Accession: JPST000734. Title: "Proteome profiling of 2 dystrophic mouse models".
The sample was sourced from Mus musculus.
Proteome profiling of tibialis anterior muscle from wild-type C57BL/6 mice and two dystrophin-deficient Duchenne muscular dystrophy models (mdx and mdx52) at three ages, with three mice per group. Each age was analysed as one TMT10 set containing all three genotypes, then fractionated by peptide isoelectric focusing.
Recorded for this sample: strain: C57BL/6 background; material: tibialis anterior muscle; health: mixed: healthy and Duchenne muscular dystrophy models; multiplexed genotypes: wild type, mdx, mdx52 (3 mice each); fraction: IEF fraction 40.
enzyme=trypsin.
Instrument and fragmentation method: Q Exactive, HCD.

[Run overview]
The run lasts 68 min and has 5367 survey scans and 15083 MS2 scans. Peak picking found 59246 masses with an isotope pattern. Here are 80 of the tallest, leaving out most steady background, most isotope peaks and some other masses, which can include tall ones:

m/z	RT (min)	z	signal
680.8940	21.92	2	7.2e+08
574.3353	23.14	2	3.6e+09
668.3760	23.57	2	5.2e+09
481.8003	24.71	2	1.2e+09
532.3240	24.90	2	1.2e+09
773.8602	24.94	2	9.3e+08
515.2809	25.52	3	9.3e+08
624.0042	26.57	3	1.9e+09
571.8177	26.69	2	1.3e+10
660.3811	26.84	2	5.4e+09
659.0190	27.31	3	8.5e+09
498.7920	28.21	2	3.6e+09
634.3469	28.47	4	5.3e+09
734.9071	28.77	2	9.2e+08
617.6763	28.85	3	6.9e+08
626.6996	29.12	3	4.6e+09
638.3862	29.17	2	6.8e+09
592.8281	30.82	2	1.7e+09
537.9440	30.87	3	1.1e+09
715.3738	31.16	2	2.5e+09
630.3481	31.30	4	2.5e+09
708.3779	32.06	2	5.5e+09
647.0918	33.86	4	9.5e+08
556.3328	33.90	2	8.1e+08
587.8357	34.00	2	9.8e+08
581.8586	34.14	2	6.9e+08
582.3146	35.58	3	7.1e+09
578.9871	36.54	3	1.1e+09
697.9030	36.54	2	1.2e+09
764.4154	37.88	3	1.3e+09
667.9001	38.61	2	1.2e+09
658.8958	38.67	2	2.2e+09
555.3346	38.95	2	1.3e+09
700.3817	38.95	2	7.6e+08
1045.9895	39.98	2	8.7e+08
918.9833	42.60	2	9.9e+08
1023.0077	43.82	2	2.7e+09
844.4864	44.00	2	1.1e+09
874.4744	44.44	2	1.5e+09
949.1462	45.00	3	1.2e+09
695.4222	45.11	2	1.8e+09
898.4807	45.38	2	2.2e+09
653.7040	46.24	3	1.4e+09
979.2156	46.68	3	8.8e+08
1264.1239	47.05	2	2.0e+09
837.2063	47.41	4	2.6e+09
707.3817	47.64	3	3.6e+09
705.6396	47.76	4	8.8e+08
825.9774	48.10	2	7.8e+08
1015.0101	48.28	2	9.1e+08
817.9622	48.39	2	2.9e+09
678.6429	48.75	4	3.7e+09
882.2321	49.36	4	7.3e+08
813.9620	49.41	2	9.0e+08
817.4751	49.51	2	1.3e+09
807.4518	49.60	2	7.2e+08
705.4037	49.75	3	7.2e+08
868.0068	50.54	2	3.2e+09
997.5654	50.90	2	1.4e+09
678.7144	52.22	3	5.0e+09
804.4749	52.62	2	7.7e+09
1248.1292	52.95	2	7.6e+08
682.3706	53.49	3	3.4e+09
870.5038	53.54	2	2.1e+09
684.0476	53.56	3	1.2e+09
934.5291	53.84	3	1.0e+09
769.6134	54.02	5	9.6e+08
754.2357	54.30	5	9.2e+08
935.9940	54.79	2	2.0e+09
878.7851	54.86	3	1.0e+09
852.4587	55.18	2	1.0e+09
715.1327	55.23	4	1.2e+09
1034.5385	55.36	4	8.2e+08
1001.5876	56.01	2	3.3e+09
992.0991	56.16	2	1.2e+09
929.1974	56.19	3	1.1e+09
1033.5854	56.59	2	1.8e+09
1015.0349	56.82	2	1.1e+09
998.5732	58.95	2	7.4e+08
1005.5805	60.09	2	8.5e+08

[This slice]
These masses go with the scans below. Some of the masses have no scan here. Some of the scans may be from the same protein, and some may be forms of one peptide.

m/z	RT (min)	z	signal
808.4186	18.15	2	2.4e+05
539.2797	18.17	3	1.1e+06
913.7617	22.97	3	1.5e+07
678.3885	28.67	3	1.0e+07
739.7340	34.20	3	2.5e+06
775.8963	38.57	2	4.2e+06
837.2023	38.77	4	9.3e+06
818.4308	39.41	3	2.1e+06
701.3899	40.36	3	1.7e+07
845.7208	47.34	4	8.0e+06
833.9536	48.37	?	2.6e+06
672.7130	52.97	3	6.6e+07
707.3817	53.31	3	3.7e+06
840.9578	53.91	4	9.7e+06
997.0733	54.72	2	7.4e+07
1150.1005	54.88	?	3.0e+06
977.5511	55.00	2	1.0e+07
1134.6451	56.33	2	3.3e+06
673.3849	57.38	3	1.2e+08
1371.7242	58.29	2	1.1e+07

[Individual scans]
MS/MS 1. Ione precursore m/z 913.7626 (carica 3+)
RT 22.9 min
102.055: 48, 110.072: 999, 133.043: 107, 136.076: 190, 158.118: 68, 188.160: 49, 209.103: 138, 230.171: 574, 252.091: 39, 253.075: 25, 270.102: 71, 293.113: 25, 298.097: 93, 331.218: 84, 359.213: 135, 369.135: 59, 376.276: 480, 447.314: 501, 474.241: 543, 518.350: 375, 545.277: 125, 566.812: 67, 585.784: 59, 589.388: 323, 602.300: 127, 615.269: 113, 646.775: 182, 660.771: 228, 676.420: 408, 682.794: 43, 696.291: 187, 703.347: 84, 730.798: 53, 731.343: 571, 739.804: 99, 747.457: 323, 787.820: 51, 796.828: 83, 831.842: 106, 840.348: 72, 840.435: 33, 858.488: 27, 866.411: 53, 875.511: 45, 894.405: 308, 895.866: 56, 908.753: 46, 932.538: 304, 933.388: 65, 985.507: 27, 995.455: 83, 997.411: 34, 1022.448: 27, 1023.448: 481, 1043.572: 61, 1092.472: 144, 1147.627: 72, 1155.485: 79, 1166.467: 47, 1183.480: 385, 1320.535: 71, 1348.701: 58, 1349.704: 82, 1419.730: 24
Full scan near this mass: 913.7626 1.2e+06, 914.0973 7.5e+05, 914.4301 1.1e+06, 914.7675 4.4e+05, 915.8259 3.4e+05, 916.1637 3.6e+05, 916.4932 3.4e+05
Annotation:
376.276	y1 +K[TMT6plex]
447.314	y2 +A
518.350	y3 +A
589.388	y4 +A
676.420	y5 +S
747.457	y6 +A
875.511	y7 +Q
932.538	y8 +G
1147.627	y10 +SQ
1348.701	y12 +SN
1419.730	y13 +A
359.213	b1 +[TMT6plex]-E
474.241	b2 +D
545.277	b3 +A
602.300	b4 +G
731.343	b5 +E
894.405	b6 +Y
1023.448	b7 +E
1183.480	b8 +C[Carbamidomethyl]
1320.535	b9 +H
660.771	b9^2
696.291	b10^2 +A
739.804	b11^2 +S
796.828	b12^2 +N
840.348	b13^2 +S
858.488	y7-17
1043.572	y9-17
730.798	b11-18^2
787.820	b12-18^2
895.866	b14-17^2
331.218	a1
703.347	a5
866.411	a6
995.455	a7
1155.485	a8
209.103	internal HA
270.102	internal C[Carbamidomethyl]H-28
293.113	internal EY
298.097	internal C[Carbamidomethyl]H
369.135	internal C[Carbamidomethyl]HA
102.055	immonium E
110.072	immonium H
133.043	immonium C(cam)
136.076	immonium Y
230.171	cleaved tag
1349.704	y12 iso1
Possible identities: {"[TMT6plex]-EDAGEYEC[Carbamidomethyl]HASNSQGQASAAAK[TMT6plex]": "99%"}

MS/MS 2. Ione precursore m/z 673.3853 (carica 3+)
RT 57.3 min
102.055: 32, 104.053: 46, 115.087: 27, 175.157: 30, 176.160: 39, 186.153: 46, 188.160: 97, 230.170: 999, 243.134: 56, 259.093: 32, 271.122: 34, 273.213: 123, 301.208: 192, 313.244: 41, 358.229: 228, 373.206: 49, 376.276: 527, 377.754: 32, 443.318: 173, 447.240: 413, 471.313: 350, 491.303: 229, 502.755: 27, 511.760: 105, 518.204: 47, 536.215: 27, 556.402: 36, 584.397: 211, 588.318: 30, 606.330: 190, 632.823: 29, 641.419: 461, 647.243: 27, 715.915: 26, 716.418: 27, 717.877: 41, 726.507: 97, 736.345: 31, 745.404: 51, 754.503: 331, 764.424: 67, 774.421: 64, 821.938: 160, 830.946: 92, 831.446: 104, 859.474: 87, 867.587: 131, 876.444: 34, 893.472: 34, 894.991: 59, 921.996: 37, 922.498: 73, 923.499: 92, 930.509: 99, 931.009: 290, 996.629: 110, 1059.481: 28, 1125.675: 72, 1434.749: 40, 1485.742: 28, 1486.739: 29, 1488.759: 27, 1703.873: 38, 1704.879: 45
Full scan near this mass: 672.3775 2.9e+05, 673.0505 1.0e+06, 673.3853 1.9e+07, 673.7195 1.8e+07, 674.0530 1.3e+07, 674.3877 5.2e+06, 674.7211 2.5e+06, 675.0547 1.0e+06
Annotation:
376.276	y1 +K[TMT6plex]
491.303	y2 +D
606.330	y3 +D
893.472	y5 +MR
447.240	y5^2
511.760	y6^2 +E
632.823	y8^2 +LE
1434.749	y10 +GL
717.877	y10^2
774.421	y11^2 +L
859.474	y13^2 +GL
301.208	b1 +[TMT6plex]-A
358.229	b2 +G
471.313	b3 +L
584.397	b4 +L
641.419	b5 +G
754.503	b6 +L
867.587	b7 +L
996.629	b8 +E
1125.675	b9 +E
764.424	b12^2 +MRD
821.938	b13^2 +D
588.318	y3-18
745.404	y4-17
373.206	y4-17^2
876.444	y5-17
502.755	y6-18^2
273.213	a1
443.318	a3
556.402	a4
726.507	a6
243.134	internal LE
259.093	internal EE
518.204	internal MRDD
102.055	immonium E
104.053	immonium M
230.170	cleaved tag
Possible identities: {"[TMT6plex]-AGLLGLLEEMRDDK[TMT6plex]": "99%"}

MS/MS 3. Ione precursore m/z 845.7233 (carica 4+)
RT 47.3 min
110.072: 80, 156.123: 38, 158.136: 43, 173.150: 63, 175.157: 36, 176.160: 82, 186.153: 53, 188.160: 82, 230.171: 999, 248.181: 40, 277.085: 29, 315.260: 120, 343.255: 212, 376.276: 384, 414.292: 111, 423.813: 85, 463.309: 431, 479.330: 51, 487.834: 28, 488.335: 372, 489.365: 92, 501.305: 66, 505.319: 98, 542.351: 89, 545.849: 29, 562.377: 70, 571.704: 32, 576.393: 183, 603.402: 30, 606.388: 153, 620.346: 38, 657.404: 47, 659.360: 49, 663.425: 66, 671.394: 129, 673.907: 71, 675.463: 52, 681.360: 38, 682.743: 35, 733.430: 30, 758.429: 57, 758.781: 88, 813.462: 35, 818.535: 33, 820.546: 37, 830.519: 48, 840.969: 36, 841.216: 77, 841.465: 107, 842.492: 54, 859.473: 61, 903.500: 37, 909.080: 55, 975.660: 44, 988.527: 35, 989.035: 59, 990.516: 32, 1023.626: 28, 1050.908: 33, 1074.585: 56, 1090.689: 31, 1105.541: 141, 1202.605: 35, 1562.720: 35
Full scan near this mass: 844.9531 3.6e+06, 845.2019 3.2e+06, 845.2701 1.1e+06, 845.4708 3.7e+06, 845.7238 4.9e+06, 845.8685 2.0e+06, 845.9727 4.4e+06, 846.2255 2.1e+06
Annotation:
376.276	y1 +K[TMT6plex]
489.365	y2 +L
423.813	y3^2 +K[TMT6plex]
975.660	y4 +E
488.335	y4^2
1090.689	y5 +D
545.849	y5^2
909.080	y9^2
606.388	y9^3
682.743	y11^3 +ND
758.781	y13^3 +VE
903.500	y17^3
343.255	b1 +[TMT6plex]-L
414.292	b2 +A
542.351	b3 +Q
671.394	b4 +E
758.429	b5 +S
859.473	b6 +T
990.516	b7 +M
1105.541	b8 +D
1562.720	b12
1202.605	b17^2
479.330	y4-18^2
841.465	b6-18
315.260	a1
840.969	precursor-18^4
841.216	precursor-17^4
230.171	cleaved tag
Possible identities: {"[TMT6plex]-LAQESTMDVENDK[TMT6plex]QQLDEK[TMT6plex]LK[TMT6plex] at M+1": "99%"}

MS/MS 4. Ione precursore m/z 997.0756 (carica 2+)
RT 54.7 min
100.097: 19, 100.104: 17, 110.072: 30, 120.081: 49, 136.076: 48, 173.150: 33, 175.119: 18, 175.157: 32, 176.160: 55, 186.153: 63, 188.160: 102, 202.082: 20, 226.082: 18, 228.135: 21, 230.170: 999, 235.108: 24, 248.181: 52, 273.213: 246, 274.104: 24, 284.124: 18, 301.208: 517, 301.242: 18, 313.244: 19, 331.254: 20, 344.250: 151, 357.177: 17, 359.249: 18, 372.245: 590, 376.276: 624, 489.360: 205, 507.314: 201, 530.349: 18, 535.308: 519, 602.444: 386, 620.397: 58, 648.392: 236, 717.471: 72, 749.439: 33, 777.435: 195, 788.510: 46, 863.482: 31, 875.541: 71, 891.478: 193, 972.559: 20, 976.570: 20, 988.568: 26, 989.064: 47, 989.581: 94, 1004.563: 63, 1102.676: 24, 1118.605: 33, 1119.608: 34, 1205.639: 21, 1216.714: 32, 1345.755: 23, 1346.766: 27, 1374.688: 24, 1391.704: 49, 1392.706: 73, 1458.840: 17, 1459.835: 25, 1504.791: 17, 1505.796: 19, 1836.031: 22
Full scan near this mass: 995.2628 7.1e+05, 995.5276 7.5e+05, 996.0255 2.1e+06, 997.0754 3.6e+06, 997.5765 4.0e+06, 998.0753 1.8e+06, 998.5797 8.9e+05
Annotation:
376.276	y1 +K[TMT6plex]
489.360	y2 +L
602.444	y3 +L
717.471	y4 +D
788.510	y5 +A
875.541	y6 +S
989.581	y7 +N
1102.676	y8 +L
1216.714	y9 +N
1345.755	y10 +Q[Deamidated]
1458.840	y11 +L
301.208	b1 +[TMT6plex]-A
372.245	b2 +A
535.308	b3 +Y
648.392	b4 +L
777.435	b5 +Q[Deamidated]
891.478	b6 +N
1004.563	b7 +L
1118.605	b8 +N
1205.639	b9 +S
1391.704	b11 +AD
1504.791	b12 +L
359.249	y1-17
972.559	y7-17
1374.688	b11-17
273.213	a1
344.250	a2
507.314	a3
620.397	a4
749.439	a5
863.482	a6
976.570	a7
988.568	precursor-17^2
202.082	internal NS
228.135	internal NL
235.108	internal AY
274.104	internal SAD
357.177	internal LQ[Deamidated]N
136.076	immonium Y
230.170	cleaved tag
989.064	precursor-17^2 iso1
1119.608	b8 iso1
1346.766	y10 iso1
1392.706	b11 iso1
1459.835	y11 iso1
1505.796	b12 iso1
Possible identities: {"[TMT6plex]-AAYLQ[Deamidated]NLNSADLLK[TMT6plex]": "99%"}

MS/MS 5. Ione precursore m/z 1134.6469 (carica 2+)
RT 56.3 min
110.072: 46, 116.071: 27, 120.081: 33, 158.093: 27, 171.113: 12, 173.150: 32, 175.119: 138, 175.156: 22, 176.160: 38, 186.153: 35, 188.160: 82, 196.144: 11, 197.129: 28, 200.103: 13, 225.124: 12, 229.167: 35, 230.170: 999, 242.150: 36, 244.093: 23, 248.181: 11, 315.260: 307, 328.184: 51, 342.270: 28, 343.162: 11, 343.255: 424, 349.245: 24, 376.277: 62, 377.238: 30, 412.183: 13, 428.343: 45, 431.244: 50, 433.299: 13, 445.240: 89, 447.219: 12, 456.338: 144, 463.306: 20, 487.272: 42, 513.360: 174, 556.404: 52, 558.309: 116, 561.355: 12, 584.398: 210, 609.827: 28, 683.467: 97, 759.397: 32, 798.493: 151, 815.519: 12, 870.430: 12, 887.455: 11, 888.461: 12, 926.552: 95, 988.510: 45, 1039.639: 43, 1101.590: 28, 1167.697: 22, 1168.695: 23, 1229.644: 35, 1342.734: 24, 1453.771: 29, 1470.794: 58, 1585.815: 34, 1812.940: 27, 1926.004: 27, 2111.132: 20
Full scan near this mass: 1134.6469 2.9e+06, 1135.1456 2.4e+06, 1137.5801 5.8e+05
Annotation:
175.119	y1 +R
447.219	y3 +E[Methyl]E
759.397	y6 +AQL
887.455	y7 +Q
988.510	y8 +T
1101.590	y9 +L
1229.644	y10 +Q
1342.734	y11 +I
1470.794	y12 +Q
1585.815	y13 +D
1812.940	y16 +GAV
343.255	b1 +[TMT6plex]-I
456.338	b2 +I
513.360	b3 +G
584.398	b4 +A
683.467	b5 +V
798.493	b6 +D
926.552	b7 +Q
1039.639	b8 +I
1167.697	b9 +Q
158.093	y1-17
870.430	y7-17
1453.771	y12-17
315.260	a1
428.343	a2
556.404	a4
171.113	internal IG
200.103	internal QA
242.150	internal QI
244.093	internal DQ
343.162	internal VDQ
230.170	cleaved tag
888.461	y7 iso1
1168.695	b9 iso1
Possible identities: {"[TMT6plex]-IIGAVDQIQLTQAQLE[Methyl]ER": "45%", "[TMT6plex]-IIGAVDQIQLTQAQLEE[Methyl]R": "45%"}
The fragments leave the site open.

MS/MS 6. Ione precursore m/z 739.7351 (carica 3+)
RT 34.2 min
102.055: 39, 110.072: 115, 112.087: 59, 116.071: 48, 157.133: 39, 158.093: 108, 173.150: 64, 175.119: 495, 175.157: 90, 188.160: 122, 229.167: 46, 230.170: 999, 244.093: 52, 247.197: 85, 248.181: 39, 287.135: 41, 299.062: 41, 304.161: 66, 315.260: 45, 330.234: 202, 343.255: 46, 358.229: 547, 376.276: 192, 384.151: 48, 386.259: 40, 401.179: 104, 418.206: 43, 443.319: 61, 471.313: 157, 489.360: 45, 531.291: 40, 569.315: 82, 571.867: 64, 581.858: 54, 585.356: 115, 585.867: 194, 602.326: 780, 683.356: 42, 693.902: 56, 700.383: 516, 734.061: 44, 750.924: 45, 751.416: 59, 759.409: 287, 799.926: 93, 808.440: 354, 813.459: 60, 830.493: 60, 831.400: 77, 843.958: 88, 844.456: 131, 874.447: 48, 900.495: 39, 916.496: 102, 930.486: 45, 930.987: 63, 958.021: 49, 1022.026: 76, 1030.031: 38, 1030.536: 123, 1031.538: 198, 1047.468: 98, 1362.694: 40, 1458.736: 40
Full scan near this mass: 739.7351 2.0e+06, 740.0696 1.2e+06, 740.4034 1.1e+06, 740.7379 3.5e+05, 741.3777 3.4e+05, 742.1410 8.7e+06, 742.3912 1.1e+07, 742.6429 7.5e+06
Annotation:
175.119	y1 +R
304.161	y2 +E
418.206	y3 +N
531.291	y4 +L
602.326	y5 +A
831.400	y7 +ND
1047.468	y9 +SE
759.409	y11^2 +LK[TMT6plex]
930.486	y14^2 +IND
358.229	b1 +[TMT6plex]-Q
471.313	b2 +I
585.356	b3 +N
700.383	b4 +D
585.867	b6^2 +LK[TMT6plex]
693.902	b8^2 +SE
750.924	b9^2 +N
808.440	b10^2 +D
843.958	b11^2 +A
900.495	b12^2 +L
158.093	y1-17
287.135	y2-17
401.179	y3-17
683.356	b4-17
799.926	b10-17^2
330.234	a1
443.319	a2
734.061	precursor-17^3
244.093	internal EN
102.055	immonium E
112.087	immonium R-17
230.170	cleaved tag
844.456	b11^2 iso1
930.987	y14^2 iso1
Possible identities: {"[TMT6plex]-QINDLK[TMT6plex]SENDALNER": "99%"}

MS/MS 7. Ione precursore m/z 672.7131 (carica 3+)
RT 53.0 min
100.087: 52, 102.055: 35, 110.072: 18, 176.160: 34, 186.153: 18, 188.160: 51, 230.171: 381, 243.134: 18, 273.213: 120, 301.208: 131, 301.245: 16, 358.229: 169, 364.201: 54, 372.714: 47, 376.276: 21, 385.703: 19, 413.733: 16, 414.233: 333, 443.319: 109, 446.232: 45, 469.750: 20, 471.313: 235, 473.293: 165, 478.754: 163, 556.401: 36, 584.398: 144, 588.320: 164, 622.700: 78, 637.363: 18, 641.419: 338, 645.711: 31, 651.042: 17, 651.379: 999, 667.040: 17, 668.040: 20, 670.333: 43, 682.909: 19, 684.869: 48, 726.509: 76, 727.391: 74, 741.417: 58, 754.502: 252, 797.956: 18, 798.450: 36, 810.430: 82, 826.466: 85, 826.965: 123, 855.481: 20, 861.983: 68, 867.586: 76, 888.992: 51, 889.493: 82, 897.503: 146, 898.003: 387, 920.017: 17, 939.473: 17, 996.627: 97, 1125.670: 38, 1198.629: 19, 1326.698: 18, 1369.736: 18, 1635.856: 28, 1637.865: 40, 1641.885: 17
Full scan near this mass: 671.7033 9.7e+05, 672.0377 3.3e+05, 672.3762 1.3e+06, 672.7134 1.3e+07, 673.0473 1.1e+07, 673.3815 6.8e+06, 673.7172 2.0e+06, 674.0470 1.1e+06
Compared with scan 2, the neutral mass is about 2.02 Da lighter. Shared peaks include scan 2's b3, b4, b5, b6, b7, b8, b9 and y1. Moved by the same mass, divided by the ion's charge: scan 2's y5^2 to 446.232.
Annotation:
376.276	y1 +K[TMT6plex]
473.293	y2 +D[Dehydrated]
588.320	y3 +D
372.714	y4^2 +R
446.232	y5^2 +M[Oxidation]
301.208	b1 +[TMT6plex]-A
358.229	b2 +G
471.313	b3 +L
584.398	b4 +L
641.419	b5 +G
754.502	b6 +L
867.586	b7 +L
996.627	b8 +E
1125.670	b9 +E
727.391	y4-17
364.201	y4-17^2
414.233	y5-64^2
1198.629	y8-64
1641.885	y12-17
273.213	a1
443.319	a3
556.401	a4
726.509	a6
651.379	precursor-64^3
667.040	precursor-17^3
102.055	immonium E
230.171	cleaved tag
Possible identities: {"[TMT6plex]-AGLLGLLEEM[Oxidation]RDD[Dehydrated]K[TMT6plex]": "90%"}

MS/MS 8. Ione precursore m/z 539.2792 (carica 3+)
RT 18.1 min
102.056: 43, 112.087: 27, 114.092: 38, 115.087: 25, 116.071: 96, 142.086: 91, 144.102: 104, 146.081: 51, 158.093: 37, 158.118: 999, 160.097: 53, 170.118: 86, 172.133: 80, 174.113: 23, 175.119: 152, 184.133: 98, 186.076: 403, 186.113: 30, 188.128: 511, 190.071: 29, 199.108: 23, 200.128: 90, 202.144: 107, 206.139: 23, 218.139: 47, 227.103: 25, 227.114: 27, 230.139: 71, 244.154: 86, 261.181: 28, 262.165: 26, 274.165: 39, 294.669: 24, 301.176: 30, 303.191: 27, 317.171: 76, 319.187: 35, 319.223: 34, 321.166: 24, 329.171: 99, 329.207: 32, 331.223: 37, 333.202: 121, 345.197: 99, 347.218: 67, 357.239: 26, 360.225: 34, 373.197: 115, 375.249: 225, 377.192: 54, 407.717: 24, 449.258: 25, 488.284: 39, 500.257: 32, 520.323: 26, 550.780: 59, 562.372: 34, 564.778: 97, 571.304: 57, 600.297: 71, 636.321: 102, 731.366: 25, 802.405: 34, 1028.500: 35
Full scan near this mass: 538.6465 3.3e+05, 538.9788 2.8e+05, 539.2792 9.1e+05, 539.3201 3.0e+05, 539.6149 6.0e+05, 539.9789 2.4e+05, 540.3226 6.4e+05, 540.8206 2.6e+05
Annotation:
175.119	y1 +R
488.284	y4 +ALE
731.366	y6 +NE
802.405	y7 +A
1028.500	y9 +PE
636.321	y11^2 +SR
345.197	b1 +[TMT6plex]-N[Deamidated]
294.669	b3^2 +SR
407.717	b5^2 +PE
500.257	b7^2 +AN
564.778	b8^2 +E
600.297	b9^2 +A
158.093	y1-17
571.304	b3-17
102.056	immonium E
112.087	immonium R-17
Possible identities: {"[TMT6plex]-N[Deamidated]SRPEANEALER": "99%"}

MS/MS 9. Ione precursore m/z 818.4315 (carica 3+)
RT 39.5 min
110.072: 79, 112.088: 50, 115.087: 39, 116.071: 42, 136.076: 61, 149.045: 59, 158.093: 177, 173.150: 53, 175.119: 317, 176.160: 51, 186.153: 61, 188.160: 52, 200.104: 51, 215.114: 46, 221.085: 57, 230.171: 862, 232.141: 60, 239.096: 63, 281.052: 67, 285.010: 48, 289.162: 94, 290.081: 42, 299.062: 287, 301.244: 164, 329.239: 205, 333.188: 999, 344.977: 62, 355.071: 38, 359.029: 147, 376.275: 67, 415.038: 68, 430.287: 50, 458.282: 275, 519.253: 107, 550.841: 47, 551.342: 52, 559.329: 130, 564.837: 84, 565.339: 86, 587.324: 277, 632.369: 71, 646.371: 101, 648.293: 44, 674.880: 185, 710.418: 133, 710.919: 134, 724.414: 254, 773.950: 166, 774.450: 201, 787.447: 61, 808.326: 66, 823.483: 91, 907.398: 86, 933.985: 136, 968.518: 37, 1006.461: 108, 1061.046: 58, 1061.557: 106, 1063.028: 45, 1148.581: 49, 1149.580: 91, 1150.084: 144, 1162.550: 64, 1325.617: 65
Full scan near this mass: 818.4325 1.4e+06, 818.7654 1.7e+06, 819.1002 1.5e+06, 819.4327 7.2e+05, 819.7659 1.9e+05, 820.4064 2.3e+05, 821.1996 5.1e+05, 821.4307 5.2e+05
Annotation:
175.119	y1 +R
232.141	y2 +G
333.188	y3 +T
519.253	y5 +AD
648.293	y6 +E
808.326	y7 +C[Carbamidomethyl]
907.398	y8 +V
1006.461	y9 +V
1162.550	y11 +GV
1325.617	y12 +Y
933.985	y15^2 +PSK[TMT6plex]
1063.028	y17^2 +EE
329.239	b1 +[TMT6plex]-V
458.282	b2 +E
587.324	b3 +E
564.837	b6^2 +PSK[TMT6plex]
646.371	b7^2 +Y
674.880	b8^2 +G
724.414	b9^2 +V
773.950	b10^2 +V
823.483	b11^2 +V
1061.046	b15^2
158.093	y1-17
215.114	y2-17
301.244	a1
430.287	a2
559.329	a3
290.081	internal C[Carbamidomethyl]E
112.088	immonium R-17
136.076	immonium Y
230.171	cleaved tag
565.339	b6^2 iso1
774.450	b10^2 iso1
1061.557	b15^2 iso1
Possible identities: {"[TMT6plex]-VEEPSK[TMT6plex]YGVVVC[Carbamidomethyl]EADTGR": "99%"}

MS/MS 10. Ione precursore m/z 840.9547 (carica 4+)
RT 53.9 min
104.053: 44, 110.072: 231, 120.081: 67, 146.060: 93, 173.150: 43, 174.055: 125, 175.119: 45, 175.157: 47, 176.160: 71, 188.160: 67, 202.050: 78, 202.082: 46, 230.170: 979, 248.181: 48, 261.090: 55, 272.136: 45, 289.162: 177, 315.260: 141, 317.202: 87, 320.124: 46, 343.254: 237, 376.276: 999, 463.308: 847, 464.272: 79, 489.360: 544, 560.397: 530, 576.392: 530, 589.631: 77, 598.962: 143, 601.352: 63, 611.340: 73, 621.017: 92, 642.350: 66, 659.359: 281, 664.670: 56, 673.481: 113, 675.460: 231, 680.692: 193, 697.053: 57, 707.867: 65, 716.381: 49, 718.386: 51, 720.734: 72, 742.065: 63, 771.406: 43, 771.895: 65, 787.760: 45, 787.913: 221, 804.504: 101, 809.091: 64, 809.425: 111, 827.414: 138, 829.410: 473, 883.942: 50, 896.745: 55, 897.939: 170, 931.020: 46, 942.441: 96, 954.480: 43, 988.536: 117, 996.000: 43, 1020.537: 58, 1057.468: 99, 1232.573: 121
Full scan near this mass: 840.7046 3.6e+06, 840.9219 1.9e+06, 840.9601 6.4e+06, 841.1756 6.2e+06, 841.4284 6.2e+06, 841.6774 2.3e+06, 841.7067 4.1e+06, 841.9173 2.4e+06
Annotation:
376.276	y1 +K[TMT6plex]
463.308	y2 +S
576.392	y3 +I
675.460	y4 +V
804.504	y5 +E
718.386	y11^2
642.350	b10^3
1020.537	b11^2 +D
680.692	b11^3
742.065	b13^3 +LA
809.091	b15^3 +SN
104.053	immonium M
230.170	cleaved tag
809.425	b15^3 iso1
Possible identities: {"[TMT6plex]-EK[TMT6plex]SEM[Oxidation]K[TMT6plex]MEIDDLASNMEVISK[TMT6plex] at M+1": "45%", "[TMT6plex]-EK[TMT6plex]SEMK[TMT6plex]M[Oxidation]EIDDLASNMEVISK[TMT6plex] at M+1": "35%", "[TMT6plex]-EK[TMT6plex]SEMK[TMT6plex]MEIDDLASNM[Oxidation]EVISK[TMT6plex] at M+1": "5%"}
The fragments leave the site open.

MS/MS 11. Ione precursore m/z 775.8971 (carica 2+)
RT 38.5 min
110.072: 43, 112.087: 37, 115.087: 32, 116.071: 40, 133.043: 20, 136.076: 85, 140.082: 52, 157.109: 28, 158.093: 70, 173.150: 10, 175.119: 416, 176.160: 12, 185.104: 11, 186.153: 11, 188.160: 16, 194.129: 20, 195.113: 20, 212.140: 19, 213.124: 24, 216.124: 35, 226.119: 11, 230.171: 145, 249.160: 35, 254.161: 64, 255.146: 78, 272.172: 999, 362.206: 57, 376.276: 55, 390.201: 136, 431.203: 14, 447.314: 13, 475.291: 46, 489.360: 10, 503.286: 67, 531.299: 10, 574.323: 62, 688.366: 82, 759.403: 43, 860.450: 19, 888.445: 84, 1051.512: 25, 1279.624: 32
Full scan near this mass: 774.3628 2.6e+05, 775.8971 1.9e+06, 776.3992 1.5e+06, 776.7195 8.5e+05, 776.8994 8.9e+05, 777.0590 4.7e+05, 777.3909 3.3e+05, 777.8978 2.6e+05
Annotation:
175.119	y1 +R
272.172	y2 +P
390.201	b1 +[TMT6plex]-C[Carbamidomethyl]
503.286	b2 +I
574.323	b3 +A
688.366	b4 +N
759.403	b5 +A
888.445	b6 +E
1051.512	b7 +Y
1279.624	b9 +ID
157.109	y1-18
158.093	y1-17
254.161	y2-18
255.146	y2-17
362.206	a1
475.291	a2
860.450	a6
112.087	immonium R-17
133.043	immonium C(cam)
136.076	immonium Y
230.171	cleaved tag
Possible identities: {"[TMT6plex]-C[Carbamidomethyl]IANAEYIDPR": "99%"}

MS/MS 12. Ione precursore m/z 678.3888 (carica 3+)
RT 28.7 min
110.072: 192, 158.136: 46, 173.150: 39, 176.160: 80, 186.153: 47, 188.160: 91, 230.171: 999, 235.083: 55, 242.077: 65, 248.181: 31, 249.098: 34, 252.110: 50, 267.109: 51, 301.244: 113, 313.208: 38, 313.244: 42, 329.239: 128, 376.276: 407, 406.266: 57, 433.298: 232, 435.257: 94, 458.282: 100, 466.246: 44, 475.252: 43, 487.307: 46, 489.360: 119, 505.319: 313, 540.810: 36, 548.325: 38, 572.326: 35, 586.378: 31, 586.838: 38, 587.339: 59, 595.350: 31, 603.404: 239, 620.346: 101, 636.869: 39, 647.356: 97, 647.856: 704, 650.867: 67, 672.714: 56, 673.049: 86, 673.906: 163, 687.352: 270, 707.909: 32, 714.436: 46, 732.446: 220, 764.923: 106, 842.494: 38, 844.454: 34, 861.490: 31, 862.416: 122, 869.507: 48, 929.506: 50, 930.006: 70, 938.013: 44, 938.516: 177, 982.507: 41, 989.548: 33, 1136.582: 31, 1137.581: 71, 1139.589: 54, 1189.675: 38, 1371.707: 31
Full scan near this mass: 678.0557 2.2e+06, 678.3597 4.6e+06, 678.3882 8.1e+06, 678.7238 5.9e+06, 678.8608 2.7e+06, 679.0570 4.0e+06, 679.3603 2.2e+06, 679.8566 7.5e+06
Annotation:
376.276	y1 +K[TMT6plex]
505.319	y2 +E
620.346	y3 +D
861.490	y5 +QL
989.548	y6 +Q
673.906	y7^2 +K[TMT6plex]
329.239	b1 +[TMT6plex]-V
458.282	b2 +E
572.326	b3 +N
687.352	b4 +D
586.838	b6^2 +K[TMT6plex]Q
650.867	b7^2 +Q
764.923	b9^2 +LD
487.307	y2-18
844.454	y5-17
301.244	a1
672.714	precursor-17^3
587.339	internal NDK[TMT6plex]
230.171	cleaved tag
673.049	precursor-17^3 iso1
Possible identities: {"[TMT6plex]-VENDK[TMT6plex]QQLDEK[TMT6plex]": "99%"}

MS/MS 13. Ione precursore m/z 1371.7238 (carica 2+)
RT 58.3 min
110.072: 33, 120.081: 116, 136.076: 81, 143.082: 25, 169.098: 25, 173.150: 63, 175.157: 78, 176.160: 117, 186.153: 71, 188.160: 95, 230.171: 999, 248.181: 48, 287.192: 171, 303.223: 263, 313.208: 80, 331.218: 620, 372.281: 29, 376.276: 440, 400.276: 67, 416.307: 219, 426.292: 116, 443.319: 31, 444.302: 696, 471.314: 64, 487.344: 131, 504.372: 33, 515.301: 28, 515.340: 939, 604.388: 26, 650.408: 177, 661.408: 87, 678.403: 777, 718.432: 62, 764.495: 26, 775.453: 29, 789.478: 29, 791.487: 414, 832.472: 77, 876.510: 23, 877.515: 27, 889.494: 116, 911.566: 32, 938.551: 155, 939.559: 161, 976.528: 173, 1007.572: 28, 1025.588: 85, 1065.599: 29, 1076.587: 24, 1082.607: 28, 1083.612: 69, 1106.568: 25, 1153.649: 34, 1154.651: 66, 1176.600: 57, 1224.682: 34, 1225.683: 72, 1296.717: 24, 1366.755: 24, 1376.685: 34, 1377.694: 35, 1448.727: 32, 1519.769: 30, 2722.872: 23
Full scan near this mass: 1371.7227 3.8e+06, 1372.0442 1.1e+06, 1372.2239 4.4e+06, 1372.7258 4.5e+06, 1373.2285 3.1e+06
Annotation:
376.276	y1 +K[TMT6plex]
604.388	y2 +K[Succinyl]
661.408	y3 +G
718.432	y4 +G
775.453	y5 +G
832.472	y6 +G
889.494	y7 +G
976.528	y8 +S
1176.600	y10 +AE
1376.685	y12 +AE
331.218	b1 +[TMT6plex]-T
444.302	b2 +L
515.340	b3 +A
678.403	b4 +Y
791.487	b5 +L
938.551	b6 +F
1025.588	b7 +S
1082.607	b8 +G
1153.649	b9 +A
1224.682	b10 +A
1366.755	b12 +AA
426.292	b2-18
1007.572	b7-18
303.223	a1
416.307	a2
487.344	a3
650.408	a4
143.082	internal AA
120.081	immonium F
136.076	immonium Y
230.171	cleaved tag
939.559	b6 iso1
1377.694	y12 iso1
Possible identities: {"[TMT6plex]-TLAYLFSGAAAAAEAESGGGGGK[Succinyl]K[TMT6plex]": "85%", "other": "15%"}

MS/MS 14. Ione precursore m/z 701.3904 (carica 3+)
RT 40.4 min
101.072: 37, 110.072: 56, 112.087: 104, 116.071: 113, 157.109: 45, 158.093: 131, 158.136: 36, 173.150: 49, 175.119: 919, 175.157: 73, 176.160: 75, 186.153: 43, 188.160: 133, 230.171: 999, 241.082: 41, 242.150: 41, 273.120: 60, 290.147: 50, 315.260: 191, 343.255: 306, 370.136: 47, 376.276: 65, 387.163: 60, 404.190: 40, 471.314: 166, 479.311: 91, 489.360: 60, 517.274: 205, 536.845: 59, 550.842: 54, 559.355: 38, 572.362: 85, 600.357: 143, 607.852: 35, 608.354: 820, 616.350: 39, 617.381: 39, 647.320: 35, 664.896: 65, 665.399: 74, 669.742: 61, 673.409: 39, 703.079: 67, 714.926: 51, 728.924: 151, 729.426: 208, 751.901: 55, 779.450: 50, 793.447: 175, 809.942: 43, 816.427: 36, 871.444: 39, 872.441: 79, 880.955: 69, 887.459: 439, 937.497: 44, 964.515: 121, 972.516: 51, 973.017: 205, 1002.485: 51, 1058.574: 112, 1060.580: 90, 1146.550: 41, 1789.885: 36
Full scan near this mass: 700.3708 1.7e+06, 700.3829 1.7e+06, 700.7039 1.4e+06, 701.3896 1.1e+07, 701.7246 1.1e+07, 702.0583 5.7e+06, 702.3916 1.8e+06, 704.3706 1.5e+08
Annotation:
175.119	y1 +R
290.147	y2 +D
404.190	y3 +N
517.274	y4 +L
887.459	y7 +LQE
1002.485	y8 +D
751.901	y10^2 +K[TMT6plex]E[Methyl]
816.427	y11^2 +E
343.255	b1 +[TMT6plex]-L
471.314	b2 +Q
600.357	b3 +E
479.311	b4^2 +K[TMT6plex]
550.842	b5^2 +E[Methyl]
608.354	b6^2 +D
664.896	b7^2 +L
728.924	b8^2 +Q
793.447	b9^2 +E
964.515	b12^2 +LND
157.109	y1-18
158.093	y1-17
273.120	y2-17
387.163	y3-17
871.444	y12-18^2
315.260	a1
572.362	a3
242.150	internal LQ
616.350	internal K[TMT6plex]E[Methyl]D
101.072	immonium Q
112.087	immonium R-17
230.171	cleaved tag
665.399	b7^2 iso1
729.426	b8^2 iso1
Possible identities: {"[TMT6plex]-LQEK[TMT6plex]E[Methyl]DLQELNDR": "90%"}

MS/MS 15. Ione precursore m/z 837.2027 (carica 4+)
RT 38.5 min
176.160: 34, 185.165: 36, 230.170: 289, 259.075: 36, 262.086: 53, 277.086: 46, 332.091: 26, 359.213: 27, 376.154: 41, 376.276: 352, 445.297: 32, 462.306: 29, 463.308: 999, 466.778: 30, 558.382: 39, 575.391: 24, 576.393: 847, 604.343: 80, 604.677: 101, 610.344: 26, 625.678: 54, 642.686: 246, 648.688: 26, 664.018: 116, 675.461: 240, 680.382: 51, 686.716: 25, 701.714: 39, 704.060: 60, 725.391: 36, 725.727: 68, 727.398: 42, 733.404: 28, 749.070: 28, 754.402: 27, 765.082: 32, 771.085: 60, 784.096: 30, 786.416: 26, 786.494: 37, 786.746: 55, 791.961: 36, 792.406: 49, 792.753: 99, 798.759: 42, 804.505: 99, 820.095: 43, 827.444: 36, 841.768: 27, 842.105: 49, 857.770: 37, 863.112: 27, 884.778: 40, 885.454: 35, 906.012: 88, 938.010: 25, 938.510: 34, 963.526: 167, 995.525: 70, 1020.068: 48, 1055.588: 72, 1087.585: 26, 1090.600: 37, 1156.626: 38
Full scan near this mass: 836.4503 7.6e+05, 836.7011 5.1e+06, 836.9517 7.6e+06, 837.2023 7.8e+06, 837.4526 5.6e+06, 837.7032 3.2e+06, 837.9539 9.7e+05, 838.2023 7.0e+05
Annotation:
376.276	y1 +K[TMT6plex]
463.308	y2 +S
576.393	y3 +I
675.461	y4 +V
804.505	y5 +E
359.213	b1 +[TMT6plex]-E
466.778	b4^2 +K[TMT6plex]SE
445.297	y2-18
558.382	y3-18
786.494	y5-18
230.170	cleaved tag
Possible identities: {"[TMT6plex]-EK[TMT6plex]SEMK[TMT6plex]MEIDDLASN[Deamidated]MEVISK[TMT6plex] at M+1": "80%", "[TMT6plex]-EK[TMT6plex]SEMK[TMT6plex]MEIDDLASNMEVISK[TMT6plex] at M+2": "10%"}
Either deamidation, or the instrument picked a heavier isotope.

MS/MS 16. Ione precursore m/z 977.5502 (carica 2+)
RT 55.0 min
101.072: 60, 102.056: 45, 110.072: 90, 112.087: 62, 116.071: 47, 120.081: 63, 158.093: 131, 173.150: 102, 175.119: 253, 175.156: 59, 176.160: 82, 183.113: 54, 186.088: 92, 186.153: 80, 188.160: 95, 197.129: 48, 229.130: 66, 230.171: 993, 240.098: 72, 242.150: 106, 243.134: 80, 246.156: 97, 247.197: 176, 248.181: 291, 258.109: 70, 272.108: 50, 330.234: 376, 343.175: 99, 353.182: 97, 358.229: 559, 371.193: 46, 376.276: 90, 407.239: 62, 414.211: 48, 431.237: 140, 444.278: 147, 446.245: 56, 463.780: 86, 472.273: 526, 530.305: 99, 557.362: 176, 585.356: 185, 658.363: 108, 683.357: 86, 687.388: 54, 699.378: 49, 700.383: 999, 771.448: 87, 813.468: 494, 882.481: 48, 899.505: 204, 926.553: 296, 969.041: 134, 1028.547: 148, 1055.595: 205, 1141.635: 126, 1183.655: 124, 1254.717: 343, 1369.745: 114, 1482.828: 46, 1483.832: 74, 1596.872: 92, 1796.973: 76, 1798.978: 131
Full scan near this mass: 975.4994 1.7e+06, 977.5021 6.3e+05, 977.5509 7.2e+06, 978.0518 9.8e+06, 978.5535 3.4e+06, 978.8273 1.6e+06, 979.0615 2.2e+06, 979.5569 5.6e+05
Annotation:
175.119	y1 +R
246.156	y2 +A
431.237	y4 +AN
530.305	y5 +V
658.363	y6 +Q
771.448	y7 +L
899.505	y8 +Q
1028.547	y9 +E
1141.635	y10 +L
1254.717	y11 +L
1369.745	y12 +D
1482.828	y13 +L
1596.872	y14 +N
358.229	b1 +[TMT6plex]-Q
472.273	b2 +N
585.356	b3 +L
700.383	b4 +D
813.468	b5 +L
926.553	b6 +L
1055.595	b7 +E
1183.655	b8 +Q
158.093	y1-17
229.130	y2-17
343.175	y3-17
414.211	y4-17
882.481	y8-17
683.357	b4-17
330.234	a1
444.278	a2
557.362	a3
969.041	precursor-17^2
186.088	internal AN
240.098	internal EQ-18
242.150	internal QL
243.134	internal LE
258.109	internal EQ
353.182	internal LEQ-18
371.193	internal LEQ
101.072	immonium Q
102.056	immonium E
112.087	immonium R-17
230.171	cleaved tag
1483.832	y13 iso1
Possible identities: {"[TMT6plex]-QNLDLLEQLQVANAR": "99%"}

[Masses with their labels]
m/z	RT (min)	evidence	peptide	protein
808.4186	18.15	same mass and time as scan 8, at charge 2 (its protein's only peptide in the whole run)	[TMT6plex]-N[Deamidated]SRPEANEALER	Clic4 (rests on one peptide)
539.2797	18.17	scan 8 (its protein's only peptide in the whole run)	[TMT6plex]-N[Deamidated]SRPEANEALER	Clic4 (rests on one peptide)
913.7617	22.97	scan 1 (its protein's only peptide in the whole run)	[TMT6plex]-EDAGEYEC[Carbamidomethyl]HASNSQGQASAAAK[TMT6plex]	Igfbp7 (rests on one peptide)
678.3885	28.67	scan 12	[TMT6plex]-VENDK[TMT6plex]QQLDEK[TMT6plex]	Myh1
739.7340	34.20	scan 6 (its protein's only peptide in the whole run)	[TMT6plex]-QINDLK[TMT6plex]SENDALNER	Mtus1 (rests on one peptide)
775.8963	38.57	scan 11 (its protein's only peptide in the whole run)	[TMT6plex]-C[Carbamidomethyl]IANAEYIDPR	Art3 (rests on one peptide)
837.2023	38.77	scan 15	[TMT6plex]-EK[TMT6plex]SEMK[TMT6plex]MEIDDLASN[Deamidated]MEVISK[TMT6plex] at M+1 (uncertain)	Myh1
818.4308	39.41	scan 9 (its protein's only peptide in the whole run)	[TMT6plex]-VEEPSK[TMT6plex]YGVVVC[Carbamidomethyl]EADTGR	Gmppb (rests on one peptide)
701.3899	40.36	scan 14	[TMT6plex]-LQEK[TMT6plex]E[Methyl]DLQELNDR	Lmna
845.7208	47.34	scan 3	[TMT6plex]-LAQESTMDVENDK[TMT6plex]QQLDEK[TMT6plex]LK[TMT6plex] at M+1	Myh1
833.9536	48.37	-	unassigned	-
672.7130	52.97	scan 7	[TMT6plex]-AGLLGLLEEM[Oxidation]RDD[Dehydrated]K[TMT6plex]	Myh1 (or a close relative)
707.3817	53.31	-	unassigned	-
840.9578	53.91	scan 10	[TMT6plex]-EK[TMT6plex]SEM[Oxidation]K[TMT6plex]MEIDDLASNMEVISK[TMT6plex] at M+1 (site uncertain)	Myh1
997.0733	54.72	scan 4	[TMT6plex]-AAYLQ[Deamidated]NLNSADLLK[TMT6plex]	Myh1
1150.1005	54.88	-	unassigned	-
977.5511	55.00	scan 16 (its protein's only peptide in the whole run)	[TMT6plex]-QNLDLLEQLQVANAR	Tbc1d1 (rests on one peptide)
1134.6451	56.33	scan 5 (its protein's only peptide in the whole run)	[TMT6plex]-IIGAVDQIQLTQAQLE[Methyl]ER (site uncertain)	Cavin1 (rests on one peptide)
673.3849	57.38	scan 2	[TMT6plex]-AGLLGLLEEMRDDK[TMT6plex]	Myh1 (or a close relative)
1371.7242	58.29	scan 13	[TMT6plex]-TLAYLFSGAAAAAEAESGGGGGK[Succinyl]K[TMT6plex]	Myh1

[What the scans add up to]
- Scans 2, 3, 4, 7, 10, 12, 13 and 15: 6 peptides of Myosin-1 (Myh1, Q5SX40). These scans cover residues 387-400, 619-642, 774-787, 1068-1088 and 1227-1247 of its 1942 residues. 1 of the peptides could also come from a close relative.